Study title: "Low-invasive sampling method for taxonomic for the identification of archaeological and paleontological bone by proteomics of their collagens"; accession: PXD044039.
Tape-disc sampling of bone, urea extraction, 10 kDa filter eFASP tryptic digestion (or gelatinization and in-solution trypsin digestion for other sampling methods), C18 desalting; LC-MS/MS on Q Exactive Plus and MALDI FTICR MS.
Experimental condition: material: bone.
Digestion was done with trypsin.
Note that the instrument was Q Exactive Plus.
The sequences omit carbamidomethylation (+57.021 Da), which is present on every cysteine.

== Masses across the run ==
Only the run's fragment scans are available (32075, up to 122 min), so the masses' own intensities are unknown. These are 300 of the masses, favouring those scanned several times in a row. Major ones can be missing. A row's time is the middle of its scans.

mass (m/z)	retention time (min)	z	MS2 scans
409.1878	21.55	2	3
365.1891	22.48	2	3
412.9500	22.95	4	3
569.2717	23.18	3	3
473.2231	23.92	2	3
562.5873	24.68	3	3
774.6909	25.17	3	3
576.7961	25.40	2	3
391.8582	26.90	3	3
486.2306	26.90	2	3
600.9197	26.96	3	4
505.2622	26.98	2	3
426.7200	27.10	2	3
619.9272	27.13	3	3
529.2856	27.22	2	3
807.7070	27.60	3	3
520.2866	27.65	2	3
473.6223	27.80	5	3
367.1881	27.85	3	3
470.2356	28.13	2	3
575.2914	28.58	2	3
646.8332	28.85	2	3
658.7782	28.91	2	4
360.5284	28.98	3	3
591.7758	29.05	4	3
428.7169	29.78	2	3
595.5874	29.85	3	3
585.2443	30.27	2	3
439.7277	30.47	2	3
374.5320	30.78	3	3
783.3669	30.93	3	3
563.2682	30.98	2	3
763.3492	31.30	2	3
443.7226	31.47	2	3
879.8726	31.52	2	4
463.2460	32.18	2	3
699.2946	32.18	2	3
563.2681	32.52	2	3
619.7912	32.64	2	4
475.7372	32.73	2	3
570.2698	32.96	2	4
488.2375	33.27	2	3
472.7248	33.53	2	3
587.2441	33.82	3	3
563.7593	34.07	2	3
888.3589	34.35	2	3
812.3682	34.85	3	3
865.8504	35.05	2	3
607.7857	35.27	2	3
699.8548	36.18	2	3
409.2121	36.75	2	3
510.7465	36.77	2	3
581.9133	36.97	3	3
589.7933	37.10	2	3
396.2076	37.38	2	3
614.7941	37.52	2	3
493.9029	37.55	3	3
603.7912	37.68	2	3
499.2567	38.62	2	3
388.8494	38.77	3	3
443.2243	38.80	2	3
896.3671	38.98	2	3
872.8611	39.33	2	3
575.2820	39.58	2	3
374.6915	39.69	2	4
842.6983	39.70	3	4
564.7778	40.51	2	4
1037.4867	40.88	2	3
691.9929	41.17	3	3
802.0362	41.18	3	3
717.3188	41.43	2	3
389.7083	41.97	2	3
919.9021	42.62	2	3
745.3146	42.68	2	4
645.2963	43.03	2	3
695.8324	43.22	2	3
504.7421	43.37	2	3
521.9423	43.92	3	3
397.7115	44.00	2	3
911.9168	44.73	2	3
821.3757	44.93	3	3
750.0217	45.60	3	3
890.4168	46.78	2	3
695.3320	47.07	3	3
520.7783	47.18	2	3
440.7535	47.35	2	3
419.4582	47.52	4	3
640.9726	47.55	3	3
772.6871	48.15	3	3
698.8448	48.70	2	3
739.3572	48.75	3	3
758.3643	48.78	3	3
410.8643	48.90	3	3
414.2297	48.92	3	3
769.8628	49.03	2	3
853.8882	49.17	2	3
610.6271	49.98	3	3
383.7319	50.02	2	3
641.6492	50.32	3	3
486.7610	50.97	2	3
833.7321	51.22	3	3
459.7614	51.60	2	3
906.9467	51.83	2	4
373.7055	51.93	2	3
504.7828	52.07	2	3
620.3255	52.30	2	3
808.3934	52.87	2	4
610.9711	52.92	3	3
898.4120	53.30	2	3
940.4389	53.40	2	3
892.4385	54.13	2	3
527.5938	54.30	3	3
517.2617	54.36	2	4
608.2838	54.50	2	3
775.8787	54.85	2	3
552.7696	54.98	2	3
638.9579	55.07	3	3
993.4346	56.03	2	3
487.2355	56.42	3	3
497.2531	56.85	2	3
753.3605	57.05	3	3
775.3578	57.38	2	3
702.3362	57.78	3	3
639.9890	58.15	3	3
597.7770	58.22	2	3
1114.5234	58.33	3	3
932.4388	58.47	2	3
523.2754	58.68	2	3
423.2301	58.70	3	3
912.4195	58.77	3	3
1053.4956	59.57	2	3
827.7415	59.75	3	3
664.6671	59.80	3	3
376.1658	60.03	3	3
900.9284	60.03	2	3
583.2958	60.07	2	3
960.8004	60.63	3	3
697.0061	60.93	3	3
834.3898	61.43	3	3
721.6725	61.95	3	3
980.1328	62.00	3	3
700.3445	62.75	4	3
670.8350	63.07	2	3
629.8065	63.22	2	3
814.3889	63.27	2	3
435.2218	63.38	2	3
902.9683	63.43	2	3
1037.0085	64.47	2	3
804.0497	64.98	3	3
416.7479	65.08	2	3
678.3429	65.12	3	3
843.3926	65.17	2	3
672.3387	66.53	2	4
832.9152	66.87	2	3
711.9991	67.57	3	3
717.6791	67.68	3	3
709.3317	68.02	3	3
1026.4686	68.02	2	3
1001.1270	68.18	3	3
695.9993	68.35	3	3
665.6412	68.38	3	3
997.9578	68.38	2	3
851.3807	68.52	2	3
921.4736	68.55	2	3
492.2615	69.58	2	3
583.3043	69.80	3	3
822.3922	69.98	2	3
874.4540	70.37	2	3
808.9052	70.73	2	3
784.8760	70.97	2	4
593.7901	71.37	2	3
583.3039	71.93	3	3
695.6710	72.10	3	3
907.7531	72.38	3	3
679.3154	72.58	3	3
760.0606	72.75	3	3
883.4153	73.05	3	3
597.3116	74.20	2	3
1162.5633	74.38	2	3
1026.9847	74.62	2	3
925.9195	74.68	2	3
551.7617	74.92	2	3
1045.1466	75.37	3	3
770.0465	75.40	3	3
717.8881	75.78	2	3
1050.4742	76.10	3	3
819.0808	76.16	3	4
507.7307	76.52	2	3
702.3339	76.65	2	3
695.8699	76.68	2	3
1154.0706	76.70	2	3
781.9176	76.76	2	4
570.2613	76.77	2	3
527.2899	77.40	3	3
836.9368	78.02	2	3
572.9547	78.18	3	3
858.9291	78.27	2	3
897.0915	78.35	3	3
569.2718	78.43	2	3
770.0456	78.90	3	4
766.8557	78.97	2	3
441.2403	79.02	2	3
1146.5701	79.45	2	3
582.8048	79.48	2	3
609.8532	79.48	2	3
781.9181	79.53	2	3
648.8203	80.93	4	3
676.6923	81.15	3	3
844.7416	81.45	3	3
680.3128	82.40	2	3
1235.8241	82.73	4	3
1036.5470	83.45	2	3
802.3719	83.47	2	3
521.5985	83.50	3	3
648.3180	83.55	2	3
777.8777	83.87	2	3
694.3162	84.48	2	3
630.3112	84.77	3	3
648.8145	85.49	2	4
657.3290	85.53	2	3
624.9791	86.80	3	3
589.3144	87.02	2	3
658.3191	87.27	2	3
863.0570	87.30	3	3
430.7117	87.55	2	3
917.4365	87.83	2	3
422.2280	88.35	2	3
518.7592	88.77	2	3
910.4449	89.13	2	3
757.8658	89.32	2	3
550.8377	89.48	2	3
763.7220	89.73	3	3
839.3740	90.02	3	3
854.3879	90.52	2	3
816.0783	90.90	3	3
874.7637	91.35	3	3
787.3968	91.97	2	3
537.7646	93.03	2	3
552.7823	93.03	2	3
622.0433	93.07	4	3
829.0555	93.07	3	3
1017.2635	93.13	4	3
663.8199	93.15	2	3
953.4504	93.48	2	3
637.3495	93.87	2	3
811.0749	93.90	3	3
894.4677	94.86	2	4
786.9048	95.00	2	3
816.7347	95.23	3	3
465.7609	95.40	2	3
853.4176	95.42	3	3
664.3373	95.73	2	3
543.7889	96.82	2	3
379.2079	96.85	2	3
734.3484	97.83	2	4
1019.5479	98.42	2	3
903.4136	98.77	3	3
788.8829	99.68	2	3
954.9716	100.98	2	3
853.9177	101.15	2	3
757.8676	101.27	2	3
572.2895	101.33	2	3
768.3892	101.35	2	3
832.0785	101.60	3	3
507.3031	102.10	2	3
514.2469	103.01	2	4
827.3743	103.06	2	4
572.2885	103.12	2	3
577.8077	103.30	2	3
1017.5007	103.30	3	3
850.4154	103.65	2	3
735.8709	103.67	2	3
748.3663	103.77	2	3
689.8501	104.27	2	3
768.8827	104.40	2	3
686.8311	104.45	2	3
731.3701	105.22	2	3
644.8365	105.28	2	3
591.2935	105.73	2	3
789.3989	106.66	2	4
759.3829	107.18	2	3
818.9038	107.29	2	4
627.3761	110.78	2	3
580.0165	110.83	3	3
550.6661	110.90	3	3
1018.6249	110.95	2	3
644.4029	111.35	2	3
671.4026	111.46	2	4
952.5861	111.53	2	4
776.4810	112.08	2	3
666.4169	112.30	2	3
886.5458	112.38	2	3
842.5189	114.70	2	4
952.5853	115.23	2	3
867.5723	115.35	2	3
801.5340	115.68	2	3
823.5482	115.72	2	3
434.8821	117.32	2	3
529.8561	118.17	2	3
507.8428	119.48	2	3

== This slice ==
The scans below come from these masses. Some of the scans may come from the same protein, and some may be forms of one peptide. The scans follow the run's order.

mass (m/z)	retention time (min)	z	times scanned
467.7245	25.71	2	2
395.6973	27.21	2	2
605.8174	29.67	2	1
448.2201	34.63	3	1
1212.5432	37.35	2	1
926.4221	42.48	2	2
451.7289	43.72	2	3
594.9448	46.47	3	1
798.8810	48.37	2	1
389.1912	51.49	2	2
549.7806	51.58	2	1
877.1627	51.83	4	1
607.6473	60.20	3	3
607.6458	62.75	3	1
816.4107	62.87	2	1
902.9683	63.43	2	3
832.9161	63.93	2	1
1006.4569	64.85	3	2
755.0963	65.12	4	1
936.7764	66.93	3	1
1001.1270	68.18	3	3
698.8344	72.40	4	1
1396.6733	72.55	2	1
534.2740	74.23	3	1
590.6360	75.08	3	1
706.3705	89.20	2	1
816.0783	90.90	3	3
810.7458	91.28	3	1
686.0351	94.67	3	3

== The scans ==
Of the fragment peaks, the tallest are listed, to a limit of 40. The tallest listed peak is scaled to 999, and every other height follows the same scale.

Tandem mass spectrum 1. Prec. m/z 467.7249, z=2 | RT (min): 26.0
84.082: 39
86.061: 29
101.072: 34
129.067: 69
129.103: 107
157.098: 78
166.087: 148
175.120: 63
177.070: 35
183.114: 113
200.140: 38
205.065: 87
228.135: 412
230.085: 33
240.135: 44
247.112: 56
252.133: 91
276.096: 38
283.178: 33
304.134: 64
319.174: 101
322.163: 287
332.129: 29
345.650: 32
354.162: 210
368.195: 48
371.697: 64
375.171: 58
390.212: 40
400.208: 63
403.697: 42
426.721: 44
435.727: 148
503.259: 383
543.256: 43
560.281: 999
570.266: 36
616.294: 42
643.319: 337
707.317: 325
Assignment: AGVM[Oxidation]GP[Oxidation]AGSR (90%)
From: Collagen alpha-2(I) chain (COL1A2, P02465, Bos taurus)
Labelled peaks:
175.120 → y1
319.174 → y3
390.212 → y4
503.259 → y5
252.133 → y5 2+
560.281 → y6
707.317 → y7
354.162 → y7 2+
403.697 → y8 2+
129.067 → b2
228.135 → b3
375.171 → b4
543.256 → y6-NH3
643.319 → y7-CH4SO
322.163 → y7-CH4SO 2+
345.650 → y7-NH3 2+
371.697 → y8-CH4SO 2+
368.195 → b5-CH4SO
101.072 → a2
200.140 → a3
435.727 → precursor-CH4SO 2+
129.103 → internal GV-CO
157.098 → internal GV
177.070 → internal M[Oxidation]G-CO
205.065 → internal M[Oxidation]G
247.112 → internal VM[Oxidation]
304.134 → internal GVM[Oxidation]

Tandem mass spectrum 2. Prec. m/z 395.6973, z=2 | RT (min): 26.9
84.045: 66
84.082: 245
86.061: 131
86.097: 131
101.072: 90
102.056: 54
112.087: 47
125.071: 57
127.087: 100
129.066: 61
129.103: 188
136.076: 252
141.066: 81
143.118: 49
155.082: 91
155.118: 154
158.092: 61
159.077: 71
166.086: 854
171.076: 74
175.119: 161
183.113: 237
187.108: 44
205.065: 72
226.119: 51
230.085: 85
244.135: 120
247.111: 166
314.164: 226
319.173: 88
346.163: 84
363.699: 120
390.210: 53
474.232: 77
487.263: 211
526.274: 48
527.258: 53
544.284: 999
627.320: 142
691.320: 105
Compared with scan 1, the neutral mass is about 144.06 Da lighter. Shared peaks include that scan's y1, y3 and y4.
Assignment: VM[Oxidation]GPAGSR (99%)
From: Collagen alpha-2(I) chain (COL1A2, P02465, Bos taurus)
Labelled peaks:
175.119 → y1
319.173 → y3
390.210 → y4
487.263 → y5
244.135 → y5 2+
544.284 → y6
691.320 → y7
346.163 → y7 2+
247.111 → b2
158.092 → y1-NH3
526.274 → y6-H2O
527.258 → y6-NH3
627.320 → y7-CH4SO
314.164 → y7-CH4SO 2+
183.113 → b2-CH4SO
363.699 → precursor-CH4SO 2+
226.119 → internal GPA
112.087 → imm. R-NH3

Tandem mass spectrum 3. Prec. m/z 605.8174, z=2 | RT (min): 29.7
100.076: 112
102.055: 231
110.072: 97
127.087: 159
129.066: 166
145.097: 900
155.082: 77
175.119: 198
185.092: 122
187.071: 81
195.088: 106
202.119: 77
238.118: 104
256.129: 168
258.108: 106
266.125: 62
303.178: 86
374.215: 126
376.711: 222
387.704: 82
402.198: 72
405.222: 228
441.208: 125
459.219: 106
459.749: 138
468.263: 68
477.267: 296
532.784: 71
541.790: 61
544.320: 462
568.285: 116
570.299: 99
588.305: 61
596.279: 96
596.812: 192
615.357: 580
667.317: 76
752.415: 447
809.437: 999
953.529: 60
Assignment: unidentified

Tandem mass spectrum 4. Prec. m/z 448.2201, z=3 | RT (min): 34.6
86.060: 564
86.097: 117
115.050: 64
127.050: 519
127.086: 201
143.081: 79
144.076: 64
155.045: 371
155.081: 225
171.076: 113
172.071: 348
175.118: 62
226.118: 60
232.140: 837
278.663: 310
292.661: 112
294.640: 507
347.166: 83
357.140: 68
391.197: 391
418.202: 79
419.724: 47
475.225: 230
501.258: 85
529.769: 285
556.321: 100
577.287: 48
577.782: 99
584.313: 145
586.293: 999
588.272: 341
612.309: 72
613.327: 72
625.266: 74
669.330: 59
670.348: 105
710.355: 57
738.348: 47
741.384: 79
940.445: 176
Assignment: GNP[Oxidation]GSRGLP[Oxidation]GADGR (90%)
From: Collagen alpha-2(I) chain (COL1A2, P02465, Bos taurus)
Labelled peaks:
175.118 → y1
232.140 → y2
347.166 → y3
418.202 → y4
475.225 → y5
588.272 → y6
294.640 → y6 2+
501.258 → y10 2+
529.769 → y11 2+
586.293 → y12 2+
391.197 → y12 3+
172.071 → b2
577.287 → y12-H2O 2+
577.782 → y12-NH3 2+
155.045 → b2-NH3
625.266 → b7-NH3
738.348 → b8-NH3
144.076 → a2
143.081 → internal P[Oxidation]G-CO
171.076 → internal P[Oxidation]G
357.140 → internal P[Oxidation]GAD
584.313 → internal P[Oxidation]GSRGL
86.097 → imm. L/I

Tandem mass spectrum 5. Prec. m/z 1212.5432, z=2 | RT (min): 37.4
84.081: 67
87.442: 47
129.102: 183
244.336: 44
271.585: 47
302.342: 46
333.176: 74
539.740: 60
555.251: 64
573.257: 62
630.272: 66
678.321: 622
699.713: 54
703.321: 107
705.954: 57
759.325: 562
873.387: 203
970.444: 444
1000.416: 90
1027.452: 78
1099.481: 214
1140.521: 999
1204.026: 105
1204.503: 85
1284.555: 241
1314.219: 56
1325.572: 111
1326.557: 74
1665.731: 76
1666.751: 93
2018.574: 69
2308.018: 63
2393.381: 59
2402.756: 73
Assignment: GESGNKGEP[Oxidation]GAVGQP[Oxidation]GPP[Oxidation]GPSGEEGK (40%)
From: Collagen alpha-2(I) chain (COL1A2, P02465, Bos taurus), if the peptide is right
Labelled peaks:
333.176 → y3
703.321 → y7
873.387 → y9
970.444 → y10
1027.452 → y11
1140.521 → y12
1325.572 → y14
1665.731 → y18
573.257 → b6
630.272 → b7
759.325 → b8
1000.416 → b11
1099.481 → b12
1284.555 → b14
129.102 → y1-H2O
555.251 → b6-H2O
1204.026 → precursor-NH3 2+
84.081 → imm. K-NH3

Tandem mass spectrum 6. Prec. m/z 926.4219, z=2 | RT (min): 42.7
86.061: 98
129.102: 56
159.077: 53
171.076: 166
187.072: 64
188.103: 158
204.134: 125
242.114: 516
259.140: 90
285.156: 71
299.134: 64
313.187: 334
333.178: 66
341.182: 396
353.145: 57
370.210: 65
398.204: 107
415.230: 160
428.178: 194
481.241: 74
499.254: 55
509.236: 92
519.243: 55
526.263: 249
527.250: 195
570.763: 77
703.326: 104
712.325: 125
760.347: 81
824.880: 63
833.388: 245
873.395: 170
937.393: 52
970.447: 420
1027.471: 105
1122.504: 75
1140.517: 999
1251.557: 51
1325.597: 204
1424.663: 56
Assignment: GEP[Oxidation]GAVGQP[Oxidation]GPP[Oxidation]GPSGEEGK (70%)
From: Collagen alpha-2(I) chain (COL1A2, P02465, Bos taurus), if the peptide is right
Labelled peaks:
204.134 → y2
333.178 → y3
519.243 → y5
703.326 → y7
760.347 → y8
873.395 → y9
970.447 → y10
1027.471 → y11
1140.517 → y12
570.763 → y12 2+
1325.597 → y14
1424.663 → y15
833.388 → y18 2+
187.072 → b2
428.178 → b5
527.250 → b6
712.325 → b8
129.102 → y1-H2O
1122.504 → y12-H2O
1251.557 → y13-NH3
824.880 → y18-NH3 2+
509.236 → b6-H2O
159.077 → a2
499.254 → a6
171.076 → internal P[Oxidation]G
242.114 → internal QP[Oxidation]
285.156 → internal VGQ
299.134 → internal GQP[Oxidation]
341.182 → internal P[Oxidation]GAV
398.204 → internal VGQP[Oxidation]
526.263 → internal P[Oxidation]GAVGQ

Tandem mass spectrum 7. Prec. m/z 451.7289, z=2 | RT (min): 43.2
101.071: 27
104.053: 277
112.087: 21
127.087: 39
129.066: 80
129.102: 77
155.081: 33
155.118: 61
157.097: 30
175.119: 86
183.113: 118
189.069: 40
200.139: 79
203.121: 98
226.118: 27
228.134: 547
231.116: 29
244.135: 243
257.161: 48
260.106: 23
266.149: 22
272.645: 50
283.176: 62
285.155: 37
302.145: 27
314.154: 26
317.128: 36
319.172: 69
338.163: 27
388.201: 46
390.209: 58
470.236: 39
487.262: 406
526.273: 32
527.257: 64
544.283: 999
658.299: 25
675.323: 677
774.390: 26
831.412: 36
Against scan 1, this peptide measures about 31.99 Da lighter. The peaks in common include scan 1's b2, b3, y1, y3 and y4. Moved by the same mass, divided by the ion's charge: scan 1's y7 to 675.323, y7 2+ to 338.163.
Assignment: AGVMGPAGSR (99%)
From: Collagen alpha-2(I) chain (COL1A2, P02465, Bos taurus)
Labelled peaks:
175.119 → y1
319.172 → y3
390.209 → y4
487.262 → y5
244.135 → y5 2+
544.283 → y6
272.645 → y6 2+
675.323 → y7
338.163 → y7 2+
774.390 → y8
831.412 → y9
129.066 → b2
228.134 → b3
302.145 → y3-NH3
470.236 → y5-NH3
526.273 → y6-H2O
527.257 → y6-NH3
658.299 → y7-NH3
101.071 → a2
200.139 → a3
127.087 → internal GP-CO
129.102 → internal GV-CO
155.081 → internal GP
157.097 → internal GV
189.069 → internal MG
203.121 → internal VM-CO
226.118 → internal GPA
231.116 → internal VM
104.053 → imm. M
112.087 → imm. R-NH3

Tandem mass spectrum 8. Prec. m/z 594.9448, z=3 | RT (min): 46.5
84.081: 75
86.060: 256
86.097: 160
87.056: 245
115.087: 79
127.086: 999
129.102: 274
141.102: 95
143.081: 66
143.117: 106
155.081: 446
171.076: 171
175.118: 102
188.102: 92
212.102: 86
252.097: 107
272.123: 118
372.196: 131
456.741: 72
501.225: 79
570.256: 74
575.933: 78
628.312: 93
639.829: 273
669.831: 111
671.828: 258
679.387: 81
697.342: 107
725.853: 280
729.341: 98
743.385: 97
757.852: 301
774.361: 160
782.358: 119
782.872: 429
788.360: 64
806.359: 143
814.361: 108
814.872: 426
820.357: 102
Assignment: GPNGDSGRP[Oxidation]GEP[Oxidation]GLMGPR (25%) or GPNGDSGRP[Oxidation]GEPGLM[Oxidation]GPR (5%) or GPNGDSGRP[Oxidation]GEPGIM[Oxidation]GPR (5%)
From: Collagen alpha-2(I) chain (COL1A2, P02465, Bos taurus), if the peptide is right
Labelled peaks (top candidate):
175.118 → y1
743.385 → y7
372.196 → y7 2+
628.312 → y12 2+
671.828 → y13 2+
729.341 → y14 2+
757.852 → y15 2+
814.872 → y16 2+
575.933 → y17 3+
155.081 → b2
806.359 → y16-NH3 2+
252.097 → b3-NH3
127.086 → a2
143.081 → internal P[Oxidation]G-CO
171.076 → internal P[Oxidation]G
212.102 → internal PN
86.097 → imm. L/I
87.056 → imm. N

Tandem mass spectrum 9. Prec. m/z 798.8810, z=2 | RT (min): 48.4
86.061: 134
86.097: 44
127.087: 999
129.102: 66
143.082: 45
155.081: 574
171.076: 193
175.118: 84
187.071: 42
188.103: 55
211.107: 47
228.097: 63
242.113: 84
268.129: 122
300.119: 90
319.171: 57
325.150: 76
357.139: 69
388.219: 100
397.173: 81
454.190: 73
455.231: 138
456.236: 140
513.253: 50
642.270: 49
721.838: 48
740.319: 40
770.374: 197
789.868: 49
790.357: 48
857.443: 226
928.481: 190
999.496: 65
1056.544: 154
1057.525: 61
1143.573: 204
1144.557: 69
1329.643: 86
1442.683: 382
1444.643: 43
Assignment: GPP[Oxidation]GESGAAGPTGP[Oxidation]IGSR (35%) or GPP[Oxidation]GESGAAGP[Oxidation]TGPIGSR (35%)
From: Collagen alpha-2(I) chain (COL1A2, P02465, Bos taurus), if the peptide is right
Labelled peaks (top candidate):
175.118 → y1
319.171 → y3
857.443 → y9
928.481 → y10
1056.544 → y12
1143.573 → y13
1329.643 → y15
1442.683 → y16
770.374 → y17 2+
155.081 → b2
268.129 → b3
325.150 → b4
454.190 → b5
740.319 → b9
456.236 → y10-NH3 2+
127.087 → a2
143.082 → internal AA
171.076 → internal P[Oxidation]G
187.071 → internal GE
211.107 → internal PP[Oxidation]
300.119 → internal P[Oxidation]GE
397.173 → internal PP[Oxidation]GE
86.097 → imm. L/I

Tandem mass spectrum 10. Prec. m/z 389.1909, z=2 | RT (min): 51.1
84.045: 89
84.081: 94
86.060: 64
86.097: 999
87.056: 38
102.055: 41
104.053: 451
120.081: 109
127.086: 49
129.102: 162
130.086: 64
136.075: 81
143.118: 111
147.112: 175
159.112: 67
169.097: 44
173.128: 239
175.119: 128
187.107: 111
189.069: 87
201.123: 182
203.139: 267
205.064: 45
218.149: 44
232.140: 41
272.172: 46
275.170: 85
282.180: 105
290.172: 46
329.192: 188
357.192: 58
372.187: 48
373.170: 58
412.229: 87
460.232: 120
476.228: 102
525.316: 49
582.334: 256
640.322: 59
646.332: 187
Assignment: MGLM[Oxidation]GPR (50%) or MGIM[Oxidation]GPR (50%)
From: Collagen alpha-2(I) chain (COL1A2, P02465, Bos taurus)
Labelled peaks (top candidate):
175.119 → y1
272.172 → y2
329.192 → y3
476.228 → y4
646.332 → y6
189.069 → b2
412.229 → y4-CH4SO
525.316 → y5-CH4SO
582.334 → y6-CH4SO
357.192 → precursor-CH4SO 2+
205.064 → internal M[Oxidation]G
86.097 → imm. L/I
104.053 → imm. M

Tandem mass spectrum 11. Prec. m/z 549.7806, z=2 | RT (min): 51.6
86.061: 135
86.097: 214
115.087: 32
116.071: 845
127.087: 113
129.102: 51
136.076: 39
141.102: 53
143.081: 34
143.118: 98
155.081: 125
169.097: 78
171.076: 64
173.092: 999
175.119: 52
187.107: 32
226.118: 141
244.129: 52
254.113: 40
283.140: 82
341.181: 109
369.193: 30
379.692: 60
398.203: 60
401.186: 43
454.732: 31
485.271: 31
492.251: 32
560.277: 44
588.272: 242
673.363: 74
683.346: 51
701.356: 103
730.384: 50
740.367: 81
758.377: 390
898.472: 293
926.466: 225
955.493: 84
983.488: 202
Assignment: RGSTGEIGPAGP (99%)
From: Collagen alpha-2(I) chain (COL1A2, P02465, Bos taurus)
Labelled peaks:
116.071 → y1
173.092 → y2
244.129 → y3
341.181 → y4
398.203 → y5
588.272 → b6
701.356 → b7
758.377 → b8
379.692 → b8 2+
926.466 → b10
983.488 → b11
492.251 → b11 2+
155.081 → y2-H2O
226.118 → y3-H2O
683.346 → b7-H2O
740.367 → b8-H2O
454.732 → b10-H2O 2+
560.277 → a6
673.363 → a7
730.384 → a8
898.472 → a10
955.493 → a11
141.102 → internal PA-CO
169.097 → internal PA
283.140 → internal GPAG
86.097 → imm. L/I

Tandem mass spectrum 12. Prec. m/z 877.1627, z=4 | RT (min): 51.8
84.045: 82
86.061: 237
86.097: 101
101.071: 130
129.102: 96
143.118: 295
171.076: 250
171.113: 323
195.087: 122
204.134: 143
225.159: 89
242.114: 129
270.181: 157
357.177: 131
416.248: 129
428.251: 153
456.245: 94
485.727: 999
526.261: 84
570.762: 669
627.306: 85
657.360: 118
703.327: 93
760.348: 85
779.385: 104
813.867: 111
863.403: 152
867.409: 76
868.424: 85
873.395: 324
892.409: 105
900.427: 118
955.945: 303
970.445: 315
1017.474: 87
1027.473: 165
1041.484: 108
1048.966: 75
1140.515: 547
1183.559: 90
Assignment: GLVGEP[Oxidation]GP[Oxidation]AGSKGESGNKGEP[Oxidation]GAVGQP[Oxidation]GPP[Oxidation]GPSGEEGK (30%)
From: Collagen alpha-2(I) chain (COL1A2, P02465, Bos taurus), if the peptide is right
Labelled peaks:
204.134 → y2
703.327 → y7
760.348 → y8
873.395 → y9
970.445 → y10
485.727 → y10 2+
1027.473 → y11
1140.515 → y12
570.762 → y12 2+
1017.474 → y33 3+
171.113 → b2
270.181 → b3
456.245 → b5
1041.484 → b23 2+
1183.559 → b26 2+
129.102 → y1-H2O
143.118 → a2
428.251 → a5
171.076 → internal P[Oxidation]G
242.114 → internal QP[Oxidation]
526.261 → internal P[Oxidation]GAVGQ
84.045 → imm. E-H2O
86.097 → imm. L/I
101.071 → imm. Q

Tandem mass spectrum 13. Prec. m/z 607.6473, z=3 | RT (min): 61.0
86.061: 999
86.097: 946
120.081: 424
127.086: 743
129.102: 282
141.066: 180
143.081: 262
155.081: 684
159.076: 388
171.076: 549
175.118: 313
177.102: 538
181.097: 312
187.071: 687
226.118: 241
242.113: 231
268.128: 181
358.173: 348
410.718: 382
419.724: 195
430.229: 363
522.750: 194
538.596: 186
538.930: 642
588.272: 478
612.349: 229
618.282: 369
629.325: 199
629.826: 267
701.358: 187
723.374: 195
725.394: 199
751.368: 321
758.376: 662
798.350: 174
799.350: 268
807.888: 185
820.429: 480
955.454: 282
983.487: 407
Assignment: RGSTGEIGPAGP[Oxidation]P[Oxidation]GPP[Oxidation]GLR (35%)
From: Collagen alpha-2(I) chain (COL1A2, P02465, Bos taurus), if the peptide is right
Labelled peaks:
175.118 → y1
612.349 → y6
725.394 → y7
419.724 → y8 2+
588.272 → b6
701.358 → b7
758.376 → b8
983.487 → b11
226.118 → internal GPA
242.113 → internal AGP[Oxidation]
268.128 → internal P[Oxidation]GP
86.097 → imm. L/I

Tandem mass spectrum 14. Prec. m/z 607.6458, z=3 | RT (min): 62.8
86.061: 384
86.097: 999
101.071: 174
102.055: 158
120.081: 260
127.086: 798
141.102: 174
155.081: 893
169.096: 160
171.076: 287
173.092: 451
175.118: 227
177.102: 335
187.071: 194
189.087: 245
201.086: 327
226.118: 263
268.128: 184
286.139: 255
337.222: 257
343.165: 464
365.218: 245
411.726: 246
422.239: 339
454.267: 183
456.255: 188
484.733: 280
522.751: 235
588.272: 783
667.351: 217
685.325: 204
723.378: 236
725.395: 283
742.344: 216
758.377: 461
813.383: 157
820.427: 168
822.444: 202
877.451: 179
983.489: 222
Assignment: RGSTGEIGP[Oxidation]AGPP[Oxidation]GPP[Oxidation]GLR (25%) or RGSTGEIGPAGP[Oxidation]P[Oxidation]GPP[Oxidation]GLR (10%)
From: Collagen alpha-2(I) chain (COL1A2, P02465, Bos taurus), if the peptide is right
Labelled peaks (top candidate):
175.118 → y1
725.395 → y7
822.444 → y8
411.726 → y8 2+
588.272 → b6
758.377 → b8
226.118 → internal AGP
268.128 → internal GPP[Oxidation]
86.097 → imm. L/I
102.055 → imm. E

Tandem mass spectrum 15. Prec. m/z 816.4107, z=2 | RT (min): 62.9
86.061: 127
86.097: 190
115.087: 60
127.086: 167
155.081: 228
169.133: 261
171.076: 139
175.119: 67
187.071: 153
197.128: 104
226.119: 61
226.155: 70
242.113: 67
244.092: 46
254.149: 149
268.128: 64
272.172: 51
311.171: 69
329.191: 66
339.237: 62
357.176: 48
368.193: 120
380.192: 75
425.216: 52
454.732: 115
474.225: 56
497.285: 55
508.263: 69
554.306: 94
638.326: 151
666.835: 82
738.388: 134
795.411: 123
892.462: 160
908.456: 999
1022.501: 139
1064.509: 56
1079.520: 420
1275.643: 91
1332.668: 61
Assignment: GELGPVGNP[Oxidation]GP[Oxidation]AGPAGPR (35%) or GEIGPVGNP[Oxidation]GP[Oxidation]AGPAGPR (35%)
From: Collagen alpha-2(I) chain (COL1A2, P02465, Bos taurus), if the peptide is right
Labelled peaks (top candidate):
175.119 → y1
272.172 → y2
329.191 → y3
497.285 → y5
554.306 → y6
738.388 → y8
795.411 → y9
908.456 → y10
454.732 → y10 2+
1022.501 → y11
1079.520 → y12
1275.643 → y14
638.326 → y14 2+
1332.668 → y15
666.835 → y15 2+
187.071 → b2
357.176 → b4
127.086 → internal GP-CO
155.081 → internal GP
169.133 → internal PV-CO
171.076 → internal P[Oxidation]G
197.128 → internal PV
226.119 → internal AGP
242.113 → internal GP[Oxidation]A
254.149 → internal GPV
311.171 → internal GPVG
368.193 → internal PVGN
86.097 → imm. L/I

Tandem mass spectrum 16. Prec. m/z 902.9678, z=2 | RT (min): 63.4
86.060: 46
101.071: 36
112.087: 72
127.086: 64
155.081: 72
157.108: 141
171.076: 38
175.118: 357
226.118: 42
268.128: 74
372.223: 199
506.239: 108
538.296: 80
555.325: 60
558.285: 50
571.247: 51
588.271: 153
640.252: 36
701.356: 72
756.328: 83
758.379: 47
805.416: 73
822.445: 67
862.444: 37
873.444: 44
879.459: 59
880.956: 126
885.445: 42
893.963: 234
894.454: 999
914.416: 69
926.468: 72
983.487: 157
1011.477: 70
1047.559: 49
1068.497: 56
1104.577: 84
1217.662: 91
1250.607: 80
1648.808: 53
Assignment: RGSTGEIGPAGPP[Oxidation]GPP[Oxidation]GLR (35%)
From: Collagen alpha-2(I) chain (COL1A2, P02465, Bos taurus), if the peptide is right
Labelled peaks:
175.118 → y1
555.325 → y5
822.445 → y8
879.459 → y9
1047.559 → y11
1104.577 → y12
1217.662 → y13
1648.808 → y18
588.271 → b6
701.356 → b7
758.379 → b8
926.468 → b10
983.487 → b11
1250.607 → b14
157.108 → y1-H2O
538.296 → y5-NH3
805.416 → y8-NH3
862.444 → y9-NH3
571.247 → b6-NH3
893.963 → precursor-H2O 2+
894.454 → precursor-NH3 2+
127.086 → internal GP-CO
155.081 → internal GP
171.076 → internal P[Oxidation]G
226.118 → internal GPA
268.128 → internal GPP[Oxidation]
112.087 → imm. R-NH3

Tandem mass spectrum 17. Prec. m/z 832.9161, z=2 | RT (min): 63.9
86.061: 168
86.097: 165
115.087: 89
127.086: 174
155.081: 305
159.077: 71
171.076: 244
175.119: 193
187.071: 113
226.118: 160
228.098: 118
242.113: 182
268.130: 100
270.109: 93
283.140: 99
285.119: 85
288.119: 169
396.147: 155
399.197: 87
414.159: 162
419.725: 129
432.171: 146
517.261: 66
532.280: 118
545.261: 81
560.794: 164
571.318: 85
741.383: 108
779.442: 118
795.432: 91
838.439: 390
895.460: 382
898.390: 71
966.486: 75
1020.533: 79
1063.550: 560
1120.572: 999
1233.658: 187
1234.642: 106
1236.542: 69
Assignment: GSTGEIGPAGPP[Oxidation]GP[Oxidation]P[Oxidation]GLR (70%)
From: Collagen alpha-2(I) chain (COL1A2, P02465, Bos taurus), if the peptide is right
Labelled peaks:
175.119 → y1
571.318 → y5
741.383 → y7
838.439 → y8
895.460 → y9
1063.550 → y11
532.280 → y11 2+
1120.572 → y12
560.794 → y12 2+
1233.658 → y13
432.171 → b5
545.261 → b6
228.098 → b3-H2O
285.119 → b4-H2O
414.159 → b5-H2O
517.261 → a6
127.086 → internal GP-CO
155.081 → internal GP
159.077 → internal TG
171.076 → internal P[Oxidation]G
187.071 → internal GE
226.118 → internal GPA
268.130 → internal GPP[Oxidation]
270.109 → internal TGE-H2O
283.140 → internal GPAG
288.119 → internal TGE
86.097 → imm. L/I

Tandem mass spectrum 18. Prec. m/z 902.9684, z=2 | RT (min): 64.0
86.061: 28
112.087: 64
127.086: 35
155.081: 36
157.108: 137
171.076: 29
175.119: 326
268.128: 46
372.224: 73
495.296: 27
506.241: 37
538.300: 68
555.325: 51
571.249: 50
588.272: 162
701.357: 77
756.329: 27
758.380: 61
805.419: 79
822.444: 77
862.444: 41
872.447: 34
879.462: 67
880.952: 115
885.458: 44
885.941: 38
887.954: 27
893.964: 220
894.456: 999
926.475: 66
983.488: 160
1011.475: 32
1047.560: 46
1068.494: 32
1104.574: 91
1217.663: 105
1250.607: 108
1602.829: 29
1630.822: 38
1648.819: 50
Assignment: RGSTGEIGPAGPP[Oxidation]GPP[Oxidation]GLR (35%)
From: Collagen alpha-2(I) chain (COL1A2, P02465, Bos taurus), if the peptide is right
Labelled peaks:
175.119 → y1
555.325 → y5
822.444 → y8
879.462 → y9
1047.560 → y11
1104.574 → y12
1217.663 → y13
1648.819 → y18
588.272 → b6
701.357 → b7
758.380 → b8
926.475 → b10
983.488 → b11
1250.607 → b14
1630.822 → b18
157.108 → y1-H2O
538.300 → y5-NH3
805.419 → y8-NH3
862.444 → y9-NH3
571.249 → b6-NH3
1602.829 → a18
893.964 → precursor-H2O 2+
894.456 → precursor-NH3 2+
127.086 → internal GP-CO
155.081 → internal GP
171.076 → internal P[Oxidation]G
268.128 → internal GPP[Oxidation]
112.087 → imm. R-NH3

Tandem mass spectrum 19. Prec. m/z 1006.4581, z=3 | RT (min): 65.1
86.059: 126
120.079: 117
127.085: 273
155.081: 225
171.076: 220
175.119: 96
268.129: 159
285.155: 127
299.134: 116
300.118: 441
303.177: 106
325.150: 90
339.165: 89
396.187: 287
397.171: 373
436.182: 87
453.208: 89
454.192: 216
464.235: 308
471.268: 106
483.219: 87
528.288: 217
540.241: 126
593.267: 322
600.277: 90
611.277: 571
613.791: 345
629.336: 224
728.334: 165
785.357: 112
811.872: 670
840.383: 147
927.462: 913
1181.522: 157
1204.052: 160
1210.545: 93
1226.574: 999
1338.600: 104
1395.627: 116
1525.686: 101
Assignment: GPP[Oxidation]GASGAP[Oxidation]GPQGFQGPP[Oxidation]GEP[Oxidation]GEP[Oxidation]GQTGPAGAR (65%)
From: Collagen alpha-2(I) chain (COL1A2, P02465, Bos taurus), if the peptide is right
Labelled peaks:
175.119 → y1
303.177 → y3
471.268 → y5
528.288 → y6
629.336 → y7
927.462 → y10
464.235 → y10 2+
1226.574 → y13
613.791 → y13 2+
1525.686 → y16
811.872 → y17 2+
840.383 → y18 2+
1204.052 → y25 2+
155.081 → b2
268.129 → b3
325.150 → b4
396.187 → b5
483.219 → b6
540.241 → b7
611.277 → b8
1210.545 → b14
1338.600 → b15
1395.627 → b16
593.267 → b8-H2O
127.085 → a2
171.076 → internal P[Oxidation]G
299.134 → internal P[Oxidation]GQ
300.118 → internal P[Oxidation]GE
339.165 → internal PP[Oxidation]GA
397.171 → internal PP[Oxidation]GE
453.208 → internal P[Oxidation]GPQG
600.277 → internal P[Oxidation]GPQGF
120.079 → imm. F

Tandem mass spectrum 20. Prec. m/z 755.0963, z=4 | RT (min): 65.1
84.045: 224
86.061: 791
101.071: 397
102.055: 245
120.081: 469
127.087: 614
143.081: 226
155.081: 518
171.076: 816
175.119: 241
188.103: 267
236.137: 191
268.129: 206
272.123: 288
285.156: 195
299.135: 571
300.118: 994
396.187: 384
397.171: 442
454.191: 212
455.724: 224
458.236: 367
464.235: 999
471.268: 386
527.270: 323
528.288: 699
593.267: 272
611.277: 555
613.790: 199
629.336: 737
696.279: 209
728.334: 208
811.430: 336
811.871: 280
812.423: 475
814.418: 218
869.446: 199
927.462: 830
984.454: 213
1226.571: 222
Assignment: GPP[Oxidation]GASGAP[Oxidation]GPQGFQGPP[Oxidation]GEP[Oxidation]GEP[Oxidation]GQTGPAGAR (30%)
From: Collagen alpha-2(I) chain (COL1A2, P02465, Bos taurus), if the peptide is right
Labelled peaks:
175.119 → y1
471.268 → y5
236.137 → y5 2+
528.288 → y6
629.336 → y7
814.418 → y9
927.462 → y10
464.235 → y10 2+
1226.571 → y13
613.790 → y13 2+
811.871 → y17 2+
155.081 → b2
268.129 → b3
396.187 → b5
611.277 → b8
455.724 → y10-NH3 2+
593.267 → b8-H2O
127.087 → a2
143.081 → internal P[Oxidation]G-CO
171.076 → internal P[Oxidation]G
299.135 → internal P[Oxidation]GQ
300.118 → internal P[Oxidation]GE
397.171 → internal PP[Oxidation]GE
84.045 → imm. E-H2O
101.071 → imm. Q
102.055 → imm. E
120.081 → imm. F

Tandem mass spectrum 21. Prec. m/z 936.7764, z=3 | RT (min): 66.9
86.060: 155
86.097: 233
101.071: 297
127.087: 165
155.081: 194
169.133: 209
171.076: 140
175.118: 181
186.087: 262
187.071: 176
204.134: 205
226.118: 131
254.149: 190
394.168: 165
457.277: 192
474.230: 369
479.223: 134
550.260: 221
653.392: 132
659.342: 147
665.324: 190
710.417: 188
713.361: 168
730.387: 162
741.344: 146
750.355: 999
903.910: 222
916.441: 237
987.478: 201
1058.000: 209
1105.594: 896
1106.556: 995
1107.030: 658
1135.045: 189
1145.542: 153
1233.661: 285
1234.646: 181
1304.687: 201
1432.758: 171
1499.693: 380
Assignment: GEQGPAGPP[Oxidation]GFQGLP[Oxidation]GP[Oxidation]AGTAGEAGKP[Oxidation]GER (35%)
From: Collagen alpha-2(I) chain (COL1A2, P02465, Bos taurus), if the peptide is right
Labelled peaks:
175.118 → y1
474.230 → y4
659.342 → y6
730.387 → y7
916.441 → y9
987.478 → y10
1145.542 → y12
665.324 → y14 2+
1499.693 → y16
750.355 → y16 2+
1058.000 → y22 2+
1106.556 → y23 2+
1135.045 → y24 2+
187.071 → b2
713.361 → y7-NH3
741.344 → y16-H2O 2+
127.087 → internal GP-CO
155.081 → internal GP
171.076 → internal P[Oxidation]G
186.087 → internal QG
226.118 → internal GPA
86.097 → imm. L/I
101.071 → imm. Q

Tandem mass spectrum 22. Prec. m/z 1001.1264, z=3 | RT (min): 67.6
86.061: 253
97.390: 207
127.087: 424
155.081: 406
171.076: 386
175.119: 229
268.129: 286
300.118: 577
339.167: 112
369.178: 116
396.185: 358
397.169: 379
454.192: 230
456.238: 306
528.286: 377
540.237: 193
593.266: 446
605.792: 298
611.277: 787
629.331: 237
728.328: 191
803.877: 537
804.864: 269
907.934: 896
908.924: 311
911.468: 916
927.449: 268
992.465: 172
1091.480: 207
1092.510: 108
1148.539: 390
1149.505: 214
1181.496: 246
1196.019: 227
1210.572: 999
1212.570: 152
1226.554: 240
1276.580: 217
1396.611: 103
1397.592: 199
Assignment: GPP[Oxidation]GASGAP[Oxidation]GPQGFQGPP[Oxidation]GEP[Oxidation]GEPGQTGPAGAR (30%)
From: Collagen alpha-2(I) chain (COL1A2, P02465, Bos taurus), if the peptide is right
Labelled peaks:
175.119 → y1
528.286 → y6
629.331 → y7
911.468 → y10
456.238 → y10 2+
605.792 → y13 2+
803.877 → y17 2+
155.081 → b2
268.129 → b3
396.185 → b5
540.237 → b7
611.277 → b8
593.266 → b8-H2O
127.087 → a2
171.076 → internal P[Oxidation]G
300.118 → internal P[Oxidation]GE
339.167 → internal PP[Oxidation]GA
397.169 → internal PP[Oxidation]GE
454.192 → internal P[Oxidation]GEPG

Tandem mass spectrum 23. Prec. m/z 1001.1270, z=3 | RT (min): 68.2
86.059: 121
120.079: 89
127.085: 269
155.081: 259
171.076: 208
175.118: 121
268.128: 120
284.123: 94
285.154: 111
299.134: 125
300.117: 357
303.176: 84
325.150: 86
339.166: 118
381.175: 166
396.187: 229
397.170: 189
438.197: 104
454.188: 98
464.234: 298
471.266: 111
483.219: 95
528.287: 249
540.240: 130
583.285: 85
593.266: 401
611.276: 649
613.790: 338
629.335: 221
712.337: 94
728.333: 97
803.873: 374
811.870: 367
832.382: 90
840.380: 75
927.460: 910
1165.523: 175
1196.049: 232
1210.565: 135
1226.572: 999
Assignment: GPP[Oxidation]GASGAP[Oxidation]GPQGFQGPPGEP[Oxidation]GEP[Oxidation]GQTGPAGAR (40%) or GPP[Oxidation]GASGAPGPQGFQGPP[Oxidation]GEP[Oxidation]GEP[Oxidation]GQTGPAGAR (25%)
From: Collagen alpha-2(I) chain (COL1A2, P02465, Bos taurus), if the peptide is right
Labelled peaks (top candidate):
175.118 → y1
303.176 → y3
471.266 → y5
528.287 → y6
629.335 → y7
927.460 → y10
464.234 → y10 2+
1226.572 → y13
613.790 → y13 2+
803.873 → y17 2+
832.382 → y18 2+
1196.049 → y25 2+
155.081 → b2
268.128 → b3
325.150 → b4
396.187 → b5
483.219 → b6
540.240 → b7
611.276 → b8
593.266 → b8-H2O
127.085 → a2
583.285 → a8
171.076 → internal P[Oxidation]G
284.123 → internal PGE
299.134 → internal P[Oxidation]GQ
300.117 → internal GEP[Oxidation]
339.166 → internal PP[Oxidation]GA
381.175 → internal PPGE
397.170 → internal PGEP[Oxidation]
454.188 → internal PGEP[Oxidation]G
120.079 → imm. F

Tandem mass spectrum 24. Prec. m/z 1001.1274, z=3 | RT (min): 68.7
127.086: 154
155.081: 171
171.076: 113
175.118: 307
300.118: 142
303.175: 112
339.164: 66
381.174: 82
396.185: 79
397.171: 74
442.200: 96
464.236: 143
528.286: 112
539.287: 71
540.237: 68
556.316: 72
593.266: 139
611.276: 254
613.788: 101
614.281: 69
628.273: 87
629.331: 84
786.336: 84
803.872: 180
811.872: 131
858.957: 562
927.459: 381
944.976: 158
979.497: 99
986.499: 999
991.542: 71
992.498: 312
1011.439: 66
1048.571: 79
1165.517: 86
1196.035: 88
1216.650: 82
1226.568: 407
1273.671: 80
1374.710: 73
Assignment: GPP[Oxidation]GASGAP[Oxidation]GPQGFQGPPGEP[Oxidation]GEP[Oxidation]GQTGPAGAR (20%) or GPP[Oxidation]GASGAPGPQGFQGPP[Oxidation]GEP[Oxidation]GEP[Oxidation]GQTGPAGAR (15%)
From: Collagen alpha-2(I) chain (COL1A2, P02465, Bos taurus), if the peptide is right
Labelled peaks (top candidate):
175.118 → y1
303.175 → y3
528.286 → y6
629.331 → y7
927.459 → y10
464.236 → y10 2+
1226.568 → y13
613.788 → y13 2+
803.872 → y17 2+
1196.035 → y25 2+
155.081 → b2
396.185 → b5
540.237 → b7
611.276 → b8
593.266 → b8-H2O
127.086 → a2
171.076 → internal P[Oxidation]G
300.118 → internal GEP[Oxidation]
339.164 → internal PP[Oxidation]GA
381.174 → internal PPGE
397.171 → internal PGEP[Oxidation]

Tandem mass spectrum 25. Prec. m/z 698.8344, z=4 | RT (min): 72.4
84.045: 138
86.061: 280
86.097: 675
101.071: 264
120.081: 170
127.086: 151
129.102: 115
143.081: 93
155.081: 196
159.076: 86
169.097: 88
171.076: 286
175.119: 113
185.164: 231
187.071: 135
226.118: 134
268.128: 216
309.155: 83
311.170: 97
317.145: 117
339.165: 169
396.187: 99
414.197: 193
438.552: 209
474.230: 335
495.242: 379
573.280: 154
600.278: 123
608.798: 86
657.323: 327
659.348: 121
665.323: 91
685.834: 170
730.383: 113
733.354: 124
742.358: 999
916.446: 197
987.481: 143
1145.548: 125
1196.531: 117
Assignment: GEQGPAGPP[Oxidation]GFQGLP[Oxidation]GPAGTAGEAGKP[Oxidation]GER (35%)
From: Collagen alpha-2(I) chain (COL1A2, P02465, Bos taurus), if the peptide is right
Labelled peaks:
175.119 → y1
474.230 → y4
659.348 → y6
730.383 → y7
916.446 → y9
987.481 → y10
1145.548 → y12
573.280 → y12 2+
608.798 → y13 2+
657.323 → y14 2+
438.552 → y14 3+
685.834 → y15 2+
742.358 → y16 2+
495.242 → y16 3+
187.071 → b2
1196.531 → b13
733.354 → y16-H2O 2+
159.076 → a2
127.086 → internal GP-CO
143.081 → internal P[Oxidation]G-CO
155.081 → internal GP
169.097 → internal PA
171.076 → internal P[Oxidation]G
226.118 → internal GPA
268.128 → internal GPP[Oxidation]
339.165 → internal AGPP[Oxidation]
396.187 → internal P[Oxidation]GPAG
600.278 → internal PP[Oxidation]GFQG
84.045 → imm. E-H2O
86.097 → imm. L/I
101.071 → imm. Q
120.081 → imm. F

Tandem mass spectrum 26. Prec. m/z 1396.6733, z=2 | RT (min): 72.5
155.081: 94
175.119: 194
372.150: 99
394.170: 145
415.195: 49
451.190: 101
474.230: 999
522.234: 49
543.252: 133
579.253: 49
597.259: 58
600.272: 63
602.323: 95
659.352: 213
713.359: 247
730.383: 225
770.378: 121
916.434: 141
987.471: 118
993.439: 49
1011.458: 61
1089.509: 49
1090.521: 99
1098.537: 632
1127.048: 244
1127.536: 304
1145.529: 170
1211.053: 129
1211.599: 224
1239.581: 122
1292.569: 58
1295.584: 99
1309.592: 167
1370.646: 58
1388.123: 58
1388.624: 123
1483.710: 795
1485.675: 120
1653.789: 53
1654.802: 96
Assignment: GEQGPAGPP[Oxidation]GFQGLP[Oxidation]GPAGTAGEAGKP[Oxidation]GER (35%)
From: Collagen alpha-2(I) chain (COL1A2, P02465, Bos taurus), if the peptide is right
Labelled peaks:
175.119 → y1
474.230 → y4
602.323 → y5
659.352 → y6
730.383 → y7
916.434 → y9
987.471 → y10
1370.646 → y15
1483.710 → y16
1653.789 → y18
1098.537 → y23 2+
1127.048 → y24 2+
1239.581 → y27 2+
372.150 → b4
597.259 → b7
1011.458 → b11
1309.592 → b14
713.359 → y7-NH3
1127.536 → y12-H2O
451.190 → b5-H2O
522.234 → b6-H2O
579.253 → b7-H2O
993.439 → b11-H2O
1292.569 → b14-NH3
155.081 → internal GP
415.195 → internal PP[Oxidation]GF
543.252 → internal PP[Oxidation]GFQ
600.272 → internal PP[Oxidation]GFQG
1654.802 → y18 iso1

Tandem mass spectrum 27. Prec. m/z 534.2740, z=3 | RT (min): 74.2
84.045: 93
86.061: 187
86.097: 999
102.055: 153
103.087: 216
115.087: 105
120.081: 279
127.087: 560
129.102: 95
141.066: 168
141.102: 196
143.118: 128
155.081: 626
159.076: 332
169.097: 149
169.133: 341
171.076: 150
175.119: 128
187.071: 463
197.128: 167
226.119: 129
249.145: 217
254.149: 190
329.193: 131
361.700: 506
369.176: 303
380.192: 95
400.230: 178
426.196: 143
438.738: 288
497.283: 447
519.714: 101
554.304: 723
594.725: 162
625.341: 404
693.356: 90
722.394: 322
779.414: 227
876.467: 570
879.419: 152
Assignment: GELGPVGN[Deamidated]PGPAGPAGPR (45%) or GEIGPVGN[Deamidated]PGPAGPAGPR (45%)
From: Collagen alpha-2(I) chain (COL1A2, P02465, Bos taurus)
Labelled peaks (top candidate):
175.119 → y1
329.193 → y3
400.230 → y4
497.283 → y5
249.145 → y5 2+
554.304 → y6
625.341 → y7
722.394 → y8
361.700 → y8 2+
779.414 → y9
876.467 → y10
438.738 → y10 2+
187.071 → b2
879.419 → b10
159.076 → a2
127.087 → internal GP-CO
141.102 → internal PA-CO
155.081 → internal GP
169.097 → internal PA
169.133 → internal PV-CO
197.128 → internal PV
226.119 → internal GPA
254.149 → internal GPV
369.176 → internal PVGN[Deamidated]
380.192 → internal PGPAG
84.045 → imm. E-H2O
86.097 → imm. L/I
102.055 → imm. E

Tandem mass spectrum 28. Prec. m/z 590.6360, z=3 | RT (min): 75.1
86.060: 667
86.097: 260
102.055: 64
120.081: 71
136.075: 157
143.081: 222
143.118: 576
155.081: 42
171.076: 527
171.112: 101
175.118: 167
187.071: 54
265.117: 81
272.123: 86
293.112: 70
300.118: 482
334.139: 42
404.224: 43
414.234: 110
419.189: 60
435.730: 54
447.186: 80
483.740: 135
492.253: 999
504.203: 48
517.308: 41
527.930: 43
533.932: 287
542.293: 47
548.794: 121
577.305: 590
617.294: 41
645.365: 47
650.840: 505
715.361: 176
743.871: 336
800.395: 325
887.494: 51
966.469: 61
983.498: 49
Assignment: GIP[Oxidation]GEFGLP[Oxidation]GPAGARGER (45%) or GLP[Oxidation]GEFGLP[Oxidation]GPAGARGER (45%)
From: Collagen alpha-2(I) chain (COL1A2, P02465, Bos taurus)
Labelled peaks (top candidate):
175.118 → y1
435.730 → y9 2+
983.498 → y10
492.253 → y10 2+
548.794 → y11 2+
577.305 → y12 2+
650.840 → y13 2+
715.361 → y14 2+
743.871 → y15 2+
800.395 → y16 2+
533.932 → y16 3+
171.112 → b2
617.294 → b6
966.469 → y10-NH3
483.740 → y10-NH3 2+
143.118 → a2
143.081 → internal P[Oxidation]G-CO
155.081 → internal GP
171.076 → internal P[Oxidation]G
187.071 → internal GE
300.118 → internal P[Oxidation]GE
334.139 → internal GEF
447.186 → internal P[Oxidation]GEF
86.097 → imm. L/I
102.055 → imm. E
120.081 → imm. F

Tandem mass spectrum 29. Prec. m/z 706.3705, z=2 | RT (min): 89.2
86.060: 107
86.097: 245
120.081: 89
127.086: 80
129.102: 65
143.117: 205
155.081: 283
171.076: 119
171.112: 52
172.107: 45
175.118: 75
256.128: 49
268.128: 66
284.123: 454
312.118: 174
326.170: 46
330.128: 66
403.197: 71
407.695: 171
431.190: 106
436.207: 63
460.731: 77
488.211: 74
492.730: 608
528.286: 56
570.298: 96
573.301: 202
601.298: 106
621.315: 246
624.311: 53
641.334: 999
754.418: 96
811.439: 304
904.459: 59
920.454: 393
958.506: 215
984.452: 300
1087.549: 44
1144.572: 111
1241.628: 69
Assignment: GIPGEFGLP[Oxidation]GPAGAR (30%) or GIPGEFGIP[Oxidation]GPAGAR (30%) or GLPGEFGLP[Oxidation]GPAGAR (30%)
From: Collagen alpha-2(I) chain (COL1A2, P02465, Bos taurus)
Labelled peaks (top candidate):
175.118 → y1
528.286 → y6
641.334 → y7
754.418 → y8
811.439 → y9
958.506 → y10
1087.549 → y11
1144.572 → y12
1241.628 → y13
621.315 → y13 2+
171.112 → b2
601.298 → b6
624.311 → y7-NH3
143.117 → a2
573.301 → a6
127.086 → internal PG-CO
155.081 → internal PG
171.076 → internal P[Oxidation]G
268.128 → internal P[Oxidation]GP
284.123 → internal PGE
431.190 → internal PGEF
488.211 → internal PGEFG
86.097 → imm. L/I
120.081 → imm. F

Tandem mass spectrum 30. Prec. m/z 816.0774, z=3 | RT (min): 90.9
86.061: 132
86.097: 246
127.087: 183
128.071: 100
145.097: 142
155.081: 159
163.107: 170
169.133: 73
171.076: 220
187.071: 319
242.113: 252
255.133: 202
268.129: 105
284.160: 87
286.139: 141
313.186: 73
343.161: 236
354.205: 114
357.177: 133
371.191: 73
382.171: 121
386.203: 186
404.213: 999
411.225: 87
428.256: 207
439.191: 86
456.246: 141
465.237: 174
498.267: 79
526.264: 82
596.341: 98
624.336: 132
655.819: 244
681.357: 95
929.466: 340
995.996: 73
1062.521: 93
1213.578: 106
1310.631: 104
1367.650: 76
Assignment: not identified

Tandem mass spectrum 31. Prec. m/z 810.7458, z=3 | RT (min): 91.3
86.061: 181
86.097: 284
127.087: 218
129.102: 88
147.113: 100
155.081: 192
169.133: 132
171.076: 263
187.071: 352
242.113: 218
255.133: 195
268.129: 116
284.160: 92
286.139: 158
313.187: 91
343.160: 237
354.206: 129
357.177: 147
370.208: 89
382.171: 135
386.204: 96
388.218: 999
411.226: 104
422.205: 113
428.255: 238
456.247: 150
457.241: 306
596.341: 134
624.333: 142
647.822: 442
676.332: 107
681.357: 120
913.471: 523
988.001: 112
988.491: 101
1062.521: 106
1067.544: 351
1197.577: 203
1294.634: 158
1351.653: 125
Assignment: GEVGLP[Oxidation]GLSGPVGPP[Oxidation]GNP[Oxidation]GANGLP[Oxidation]GAK (15%) or GEVGLPGLSGP[Oxidation]VGPP[Oxidation]GNP[Oxidation]GANGLP[Oxidation]GAK (10%)
From: Collagen alpha-2(I) chain (COL1A2, P02465, Bos taurus), if the peptide is right
Labelled peaks (top candidate):
147.113 → y1
388.218 → y4
913.471 → y10
457.241 → y10 2+
1197.577 → y13
1294.634 → y14
647.822 → y14 2+
1351.653 → y15
676.332 → y15 2+
988.001 → y22 2+
187.071 → b2
286.139 → b3
343.160 → b4
456.247 → b5
129.102 → y1-H2O
370.208 → y4-H2O
268.129 → b3-H2O
127.087 → internal GP-CO
155.081 → internal GP
171.076 → internal P[Oxidation]G
242.113 → internal SGP
284.160 → internal GLP[Oxidation]
382.171 → internal PP[Oxidation]GN
86.097 → imm. L/I

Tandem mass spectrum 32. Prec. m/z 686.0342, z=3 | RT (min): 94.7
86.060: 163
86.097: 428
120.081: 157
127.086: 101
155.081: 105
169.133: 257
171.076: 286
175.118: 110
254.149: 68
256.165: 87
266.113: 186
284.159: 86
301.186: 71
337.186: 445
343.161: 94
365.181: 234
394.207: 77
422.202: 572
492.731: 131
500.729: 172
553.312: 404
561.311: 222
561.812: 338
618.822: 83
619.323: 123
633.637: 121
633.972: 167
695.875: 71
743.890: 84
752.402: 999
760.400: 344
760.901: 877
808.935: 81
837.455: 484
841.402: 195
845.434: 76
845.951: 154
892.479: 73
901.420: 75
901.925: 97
Assignment: EGPVGLP[Oxidation]GIDGRPGPIGPAGAR (15%) or EGPVGLPGIDGRP[Oxidation]GPIGPAGAR (10%) or EGPVGIPGIDGRP[Oxidation]GPIGPAGAR (10%)
From: Collagen alpha-2(I) chain (COL1A2, P02465, Bos taurus), if the peptide is right
Labelled peaks (top candidate):
175.118 → y1
553.312 → y12 2+
695.875 → y15 2+
752.402 → y16 2+
837.455 → y18 2+
743.890 → y16-NH3 2+
266.113 → b3-H2O
365.181 → b4-H2O
422.202 → b5-H2O
127.086 → internal GP-CO
155.081 → internal GP
171.076 → internal P[Oxidation]G
254.149 → internal GPV
284.159 → internal GLP[Oxidation]
343.161 → internal GIDG
86.097 → imm. L/I

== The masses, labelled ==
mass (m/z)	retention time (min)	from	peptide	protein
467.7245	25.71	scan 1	AGVM[Oxidation]GP[Oxidation]AGSR	COL1A2
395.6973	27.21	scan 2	VM[Oxidation]GPAGSR	COL1A2
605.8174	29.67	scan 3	unknown	-
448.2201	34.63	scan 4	GNP[Oxidation]GSRGLP[Oxidation]GADGR	COL1A2
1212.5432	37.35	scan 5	GESGNKGEP[Oxidation]GAVGQP[Oxidation]GPP[Oxidation]GPSGEEGK (only a guess)	COL1A2, if the peptide is right
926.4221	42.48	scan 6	GEP[Oxidation]GAVGQP[Oxidation]GPP[Oxidation]GPSGEEGK (uncertain)	COL1A2, if the peptide is right
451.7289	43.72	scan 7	AGVMGPAGSR	COL1A2
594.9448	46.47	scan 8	GPNGDSGRP[Oxidation]GEP[Oxidation]GLMGPR (only a guess)	COL1A2, if the peptide is right
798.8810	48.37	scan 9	GPP[Oxidation]GESGAAGPTGP[Oxidation]IGSR (only a guess)	COL1A2, if the peptide is right
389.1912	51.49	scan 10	MGLM[Oxidation]GPR (I or L uncertain)	COL1A2
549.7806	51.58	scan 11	RGSTGEIGPAGP	COL1A2
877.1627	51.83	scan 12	GLVGEP[Oxidation]GP[Oxidation]AGSKGESGNKGEP[Oxidation]GAVGQP[Oxidation]GPP[Oxidation]GPSGEEGK (only a guess)	COL1A2, if the peptide is right
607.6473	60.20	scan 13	RGSTGEIGPAGP[Oxidation]P[Oxidation]GPP[Oxidation]GLR (only a guess)	COL1A2, if the peptide is right
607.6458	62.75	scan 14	RGSTGEIGP[Oxidation]AGPP[Oxidation]GPP[Oxidation]GLR (only a guess)	COL1A2, if the peptide is right
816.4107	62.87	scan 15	GELGPVGNP[Oxidation]GP[Oxidation]AGPAGPR (only a guess)	COL1A2, if the peptide is right
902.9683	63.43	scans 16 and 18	RGSTGEIGPAGPP[Oxidation]GPP[Oxidation]GLR (only a guess)	COL1A2, if the peptide is right
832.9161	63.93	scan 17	GSTGEIGPAGPP[Oxidation]GP[Oxidation]P[Oxidation]GLR (uncertain)	COL1A2, if the peptide is right
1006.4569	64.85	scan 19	GPP[Oxidation]GASGAP[Oxidation]GPQGFQGPP[Oxidation]GEP[Oxidation]GEP[Oxidation]GQTGPAGAR (uncertain)	COL1A2, if the peptide is right
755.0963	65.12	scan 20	GPP[Oxidation]GASGAP[Oxidation]GPQGFQGPP[Oxidation]GEP[Oxidation]GEP[Oxidation]GQTGPAGAR (only a guess)	COL1A2, if the peptide is right
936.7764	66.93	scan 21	GEQGPAGPP[Oxidation]GFQGLP[Oxidation]GP[Oxidation]AGTAGEAGKP[Oxidation]GER (only a guess)	COL1A2, if the peptide is right
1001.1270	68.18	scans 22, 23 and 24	GPP[Oxidation]GASGAP[Oxidation]GPQGFQGPPGEP[Oxidation]GEP[Oxidation]GQTGPAGAR (only a guess)	COL1A2, if the peptide is right
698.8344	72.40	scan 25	GEQGPAGPP[Oxidation]GFQGLP[Oxidation]GPAGTAGEAGKP[Oxidation]GER (only a guess)	COL1A2, if the peptide is right
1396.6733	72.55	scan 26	GEQGPAGPP[Oxidation]GFQGLP[Oxidation]GPAGTAGEAGKP[Oxidation]GER (only a guess)	COL1A2, if the peptide is right
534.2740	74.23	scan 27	GELGPVGN[Deamidated]PGPAGPAGPR (I or L uncertain)	COL1A2
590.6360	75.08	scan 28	GIP[Oxidation]GEFGLP[Oxidation]GPAGARGER (I or L uncertain)	COL1A2
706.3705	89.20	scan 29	GIPGEFGLP[Oxidation]GPAGAR (I or L uncertain)	COL1A2
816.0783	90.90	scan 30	unknown	-
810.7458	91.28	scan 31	GEVGLP[Oxidation]GLSGPVGPP[Oxidation]GNP[Oxidation]GANGLP[Oxidation]GAK (only a guess)	COL1A2, if the peptide is right
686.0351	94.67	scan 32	EGPVGLP[Oxidation]GIDGRPGPIGPAGAR (only a guess)	COL1A2, if the peptide is right

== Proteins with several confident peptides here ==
- Scans 1, 2, 4, 7, 10, 11, 27, 28 and 29: 8 peptides of Collagen alpha-2(I) chain (COL1A2, P02465, Bos taurus). These scans cover residues 91-97, 263-280, 379-390, 398-421 and 572-589 of its 1364 residues. Scans 5, 6, 8, 9, 12, 13, 14, 15, 16, 17, 18, 19, 20, 21, 22, 23, 24, 25, 26, 31 and 32 may belong here too.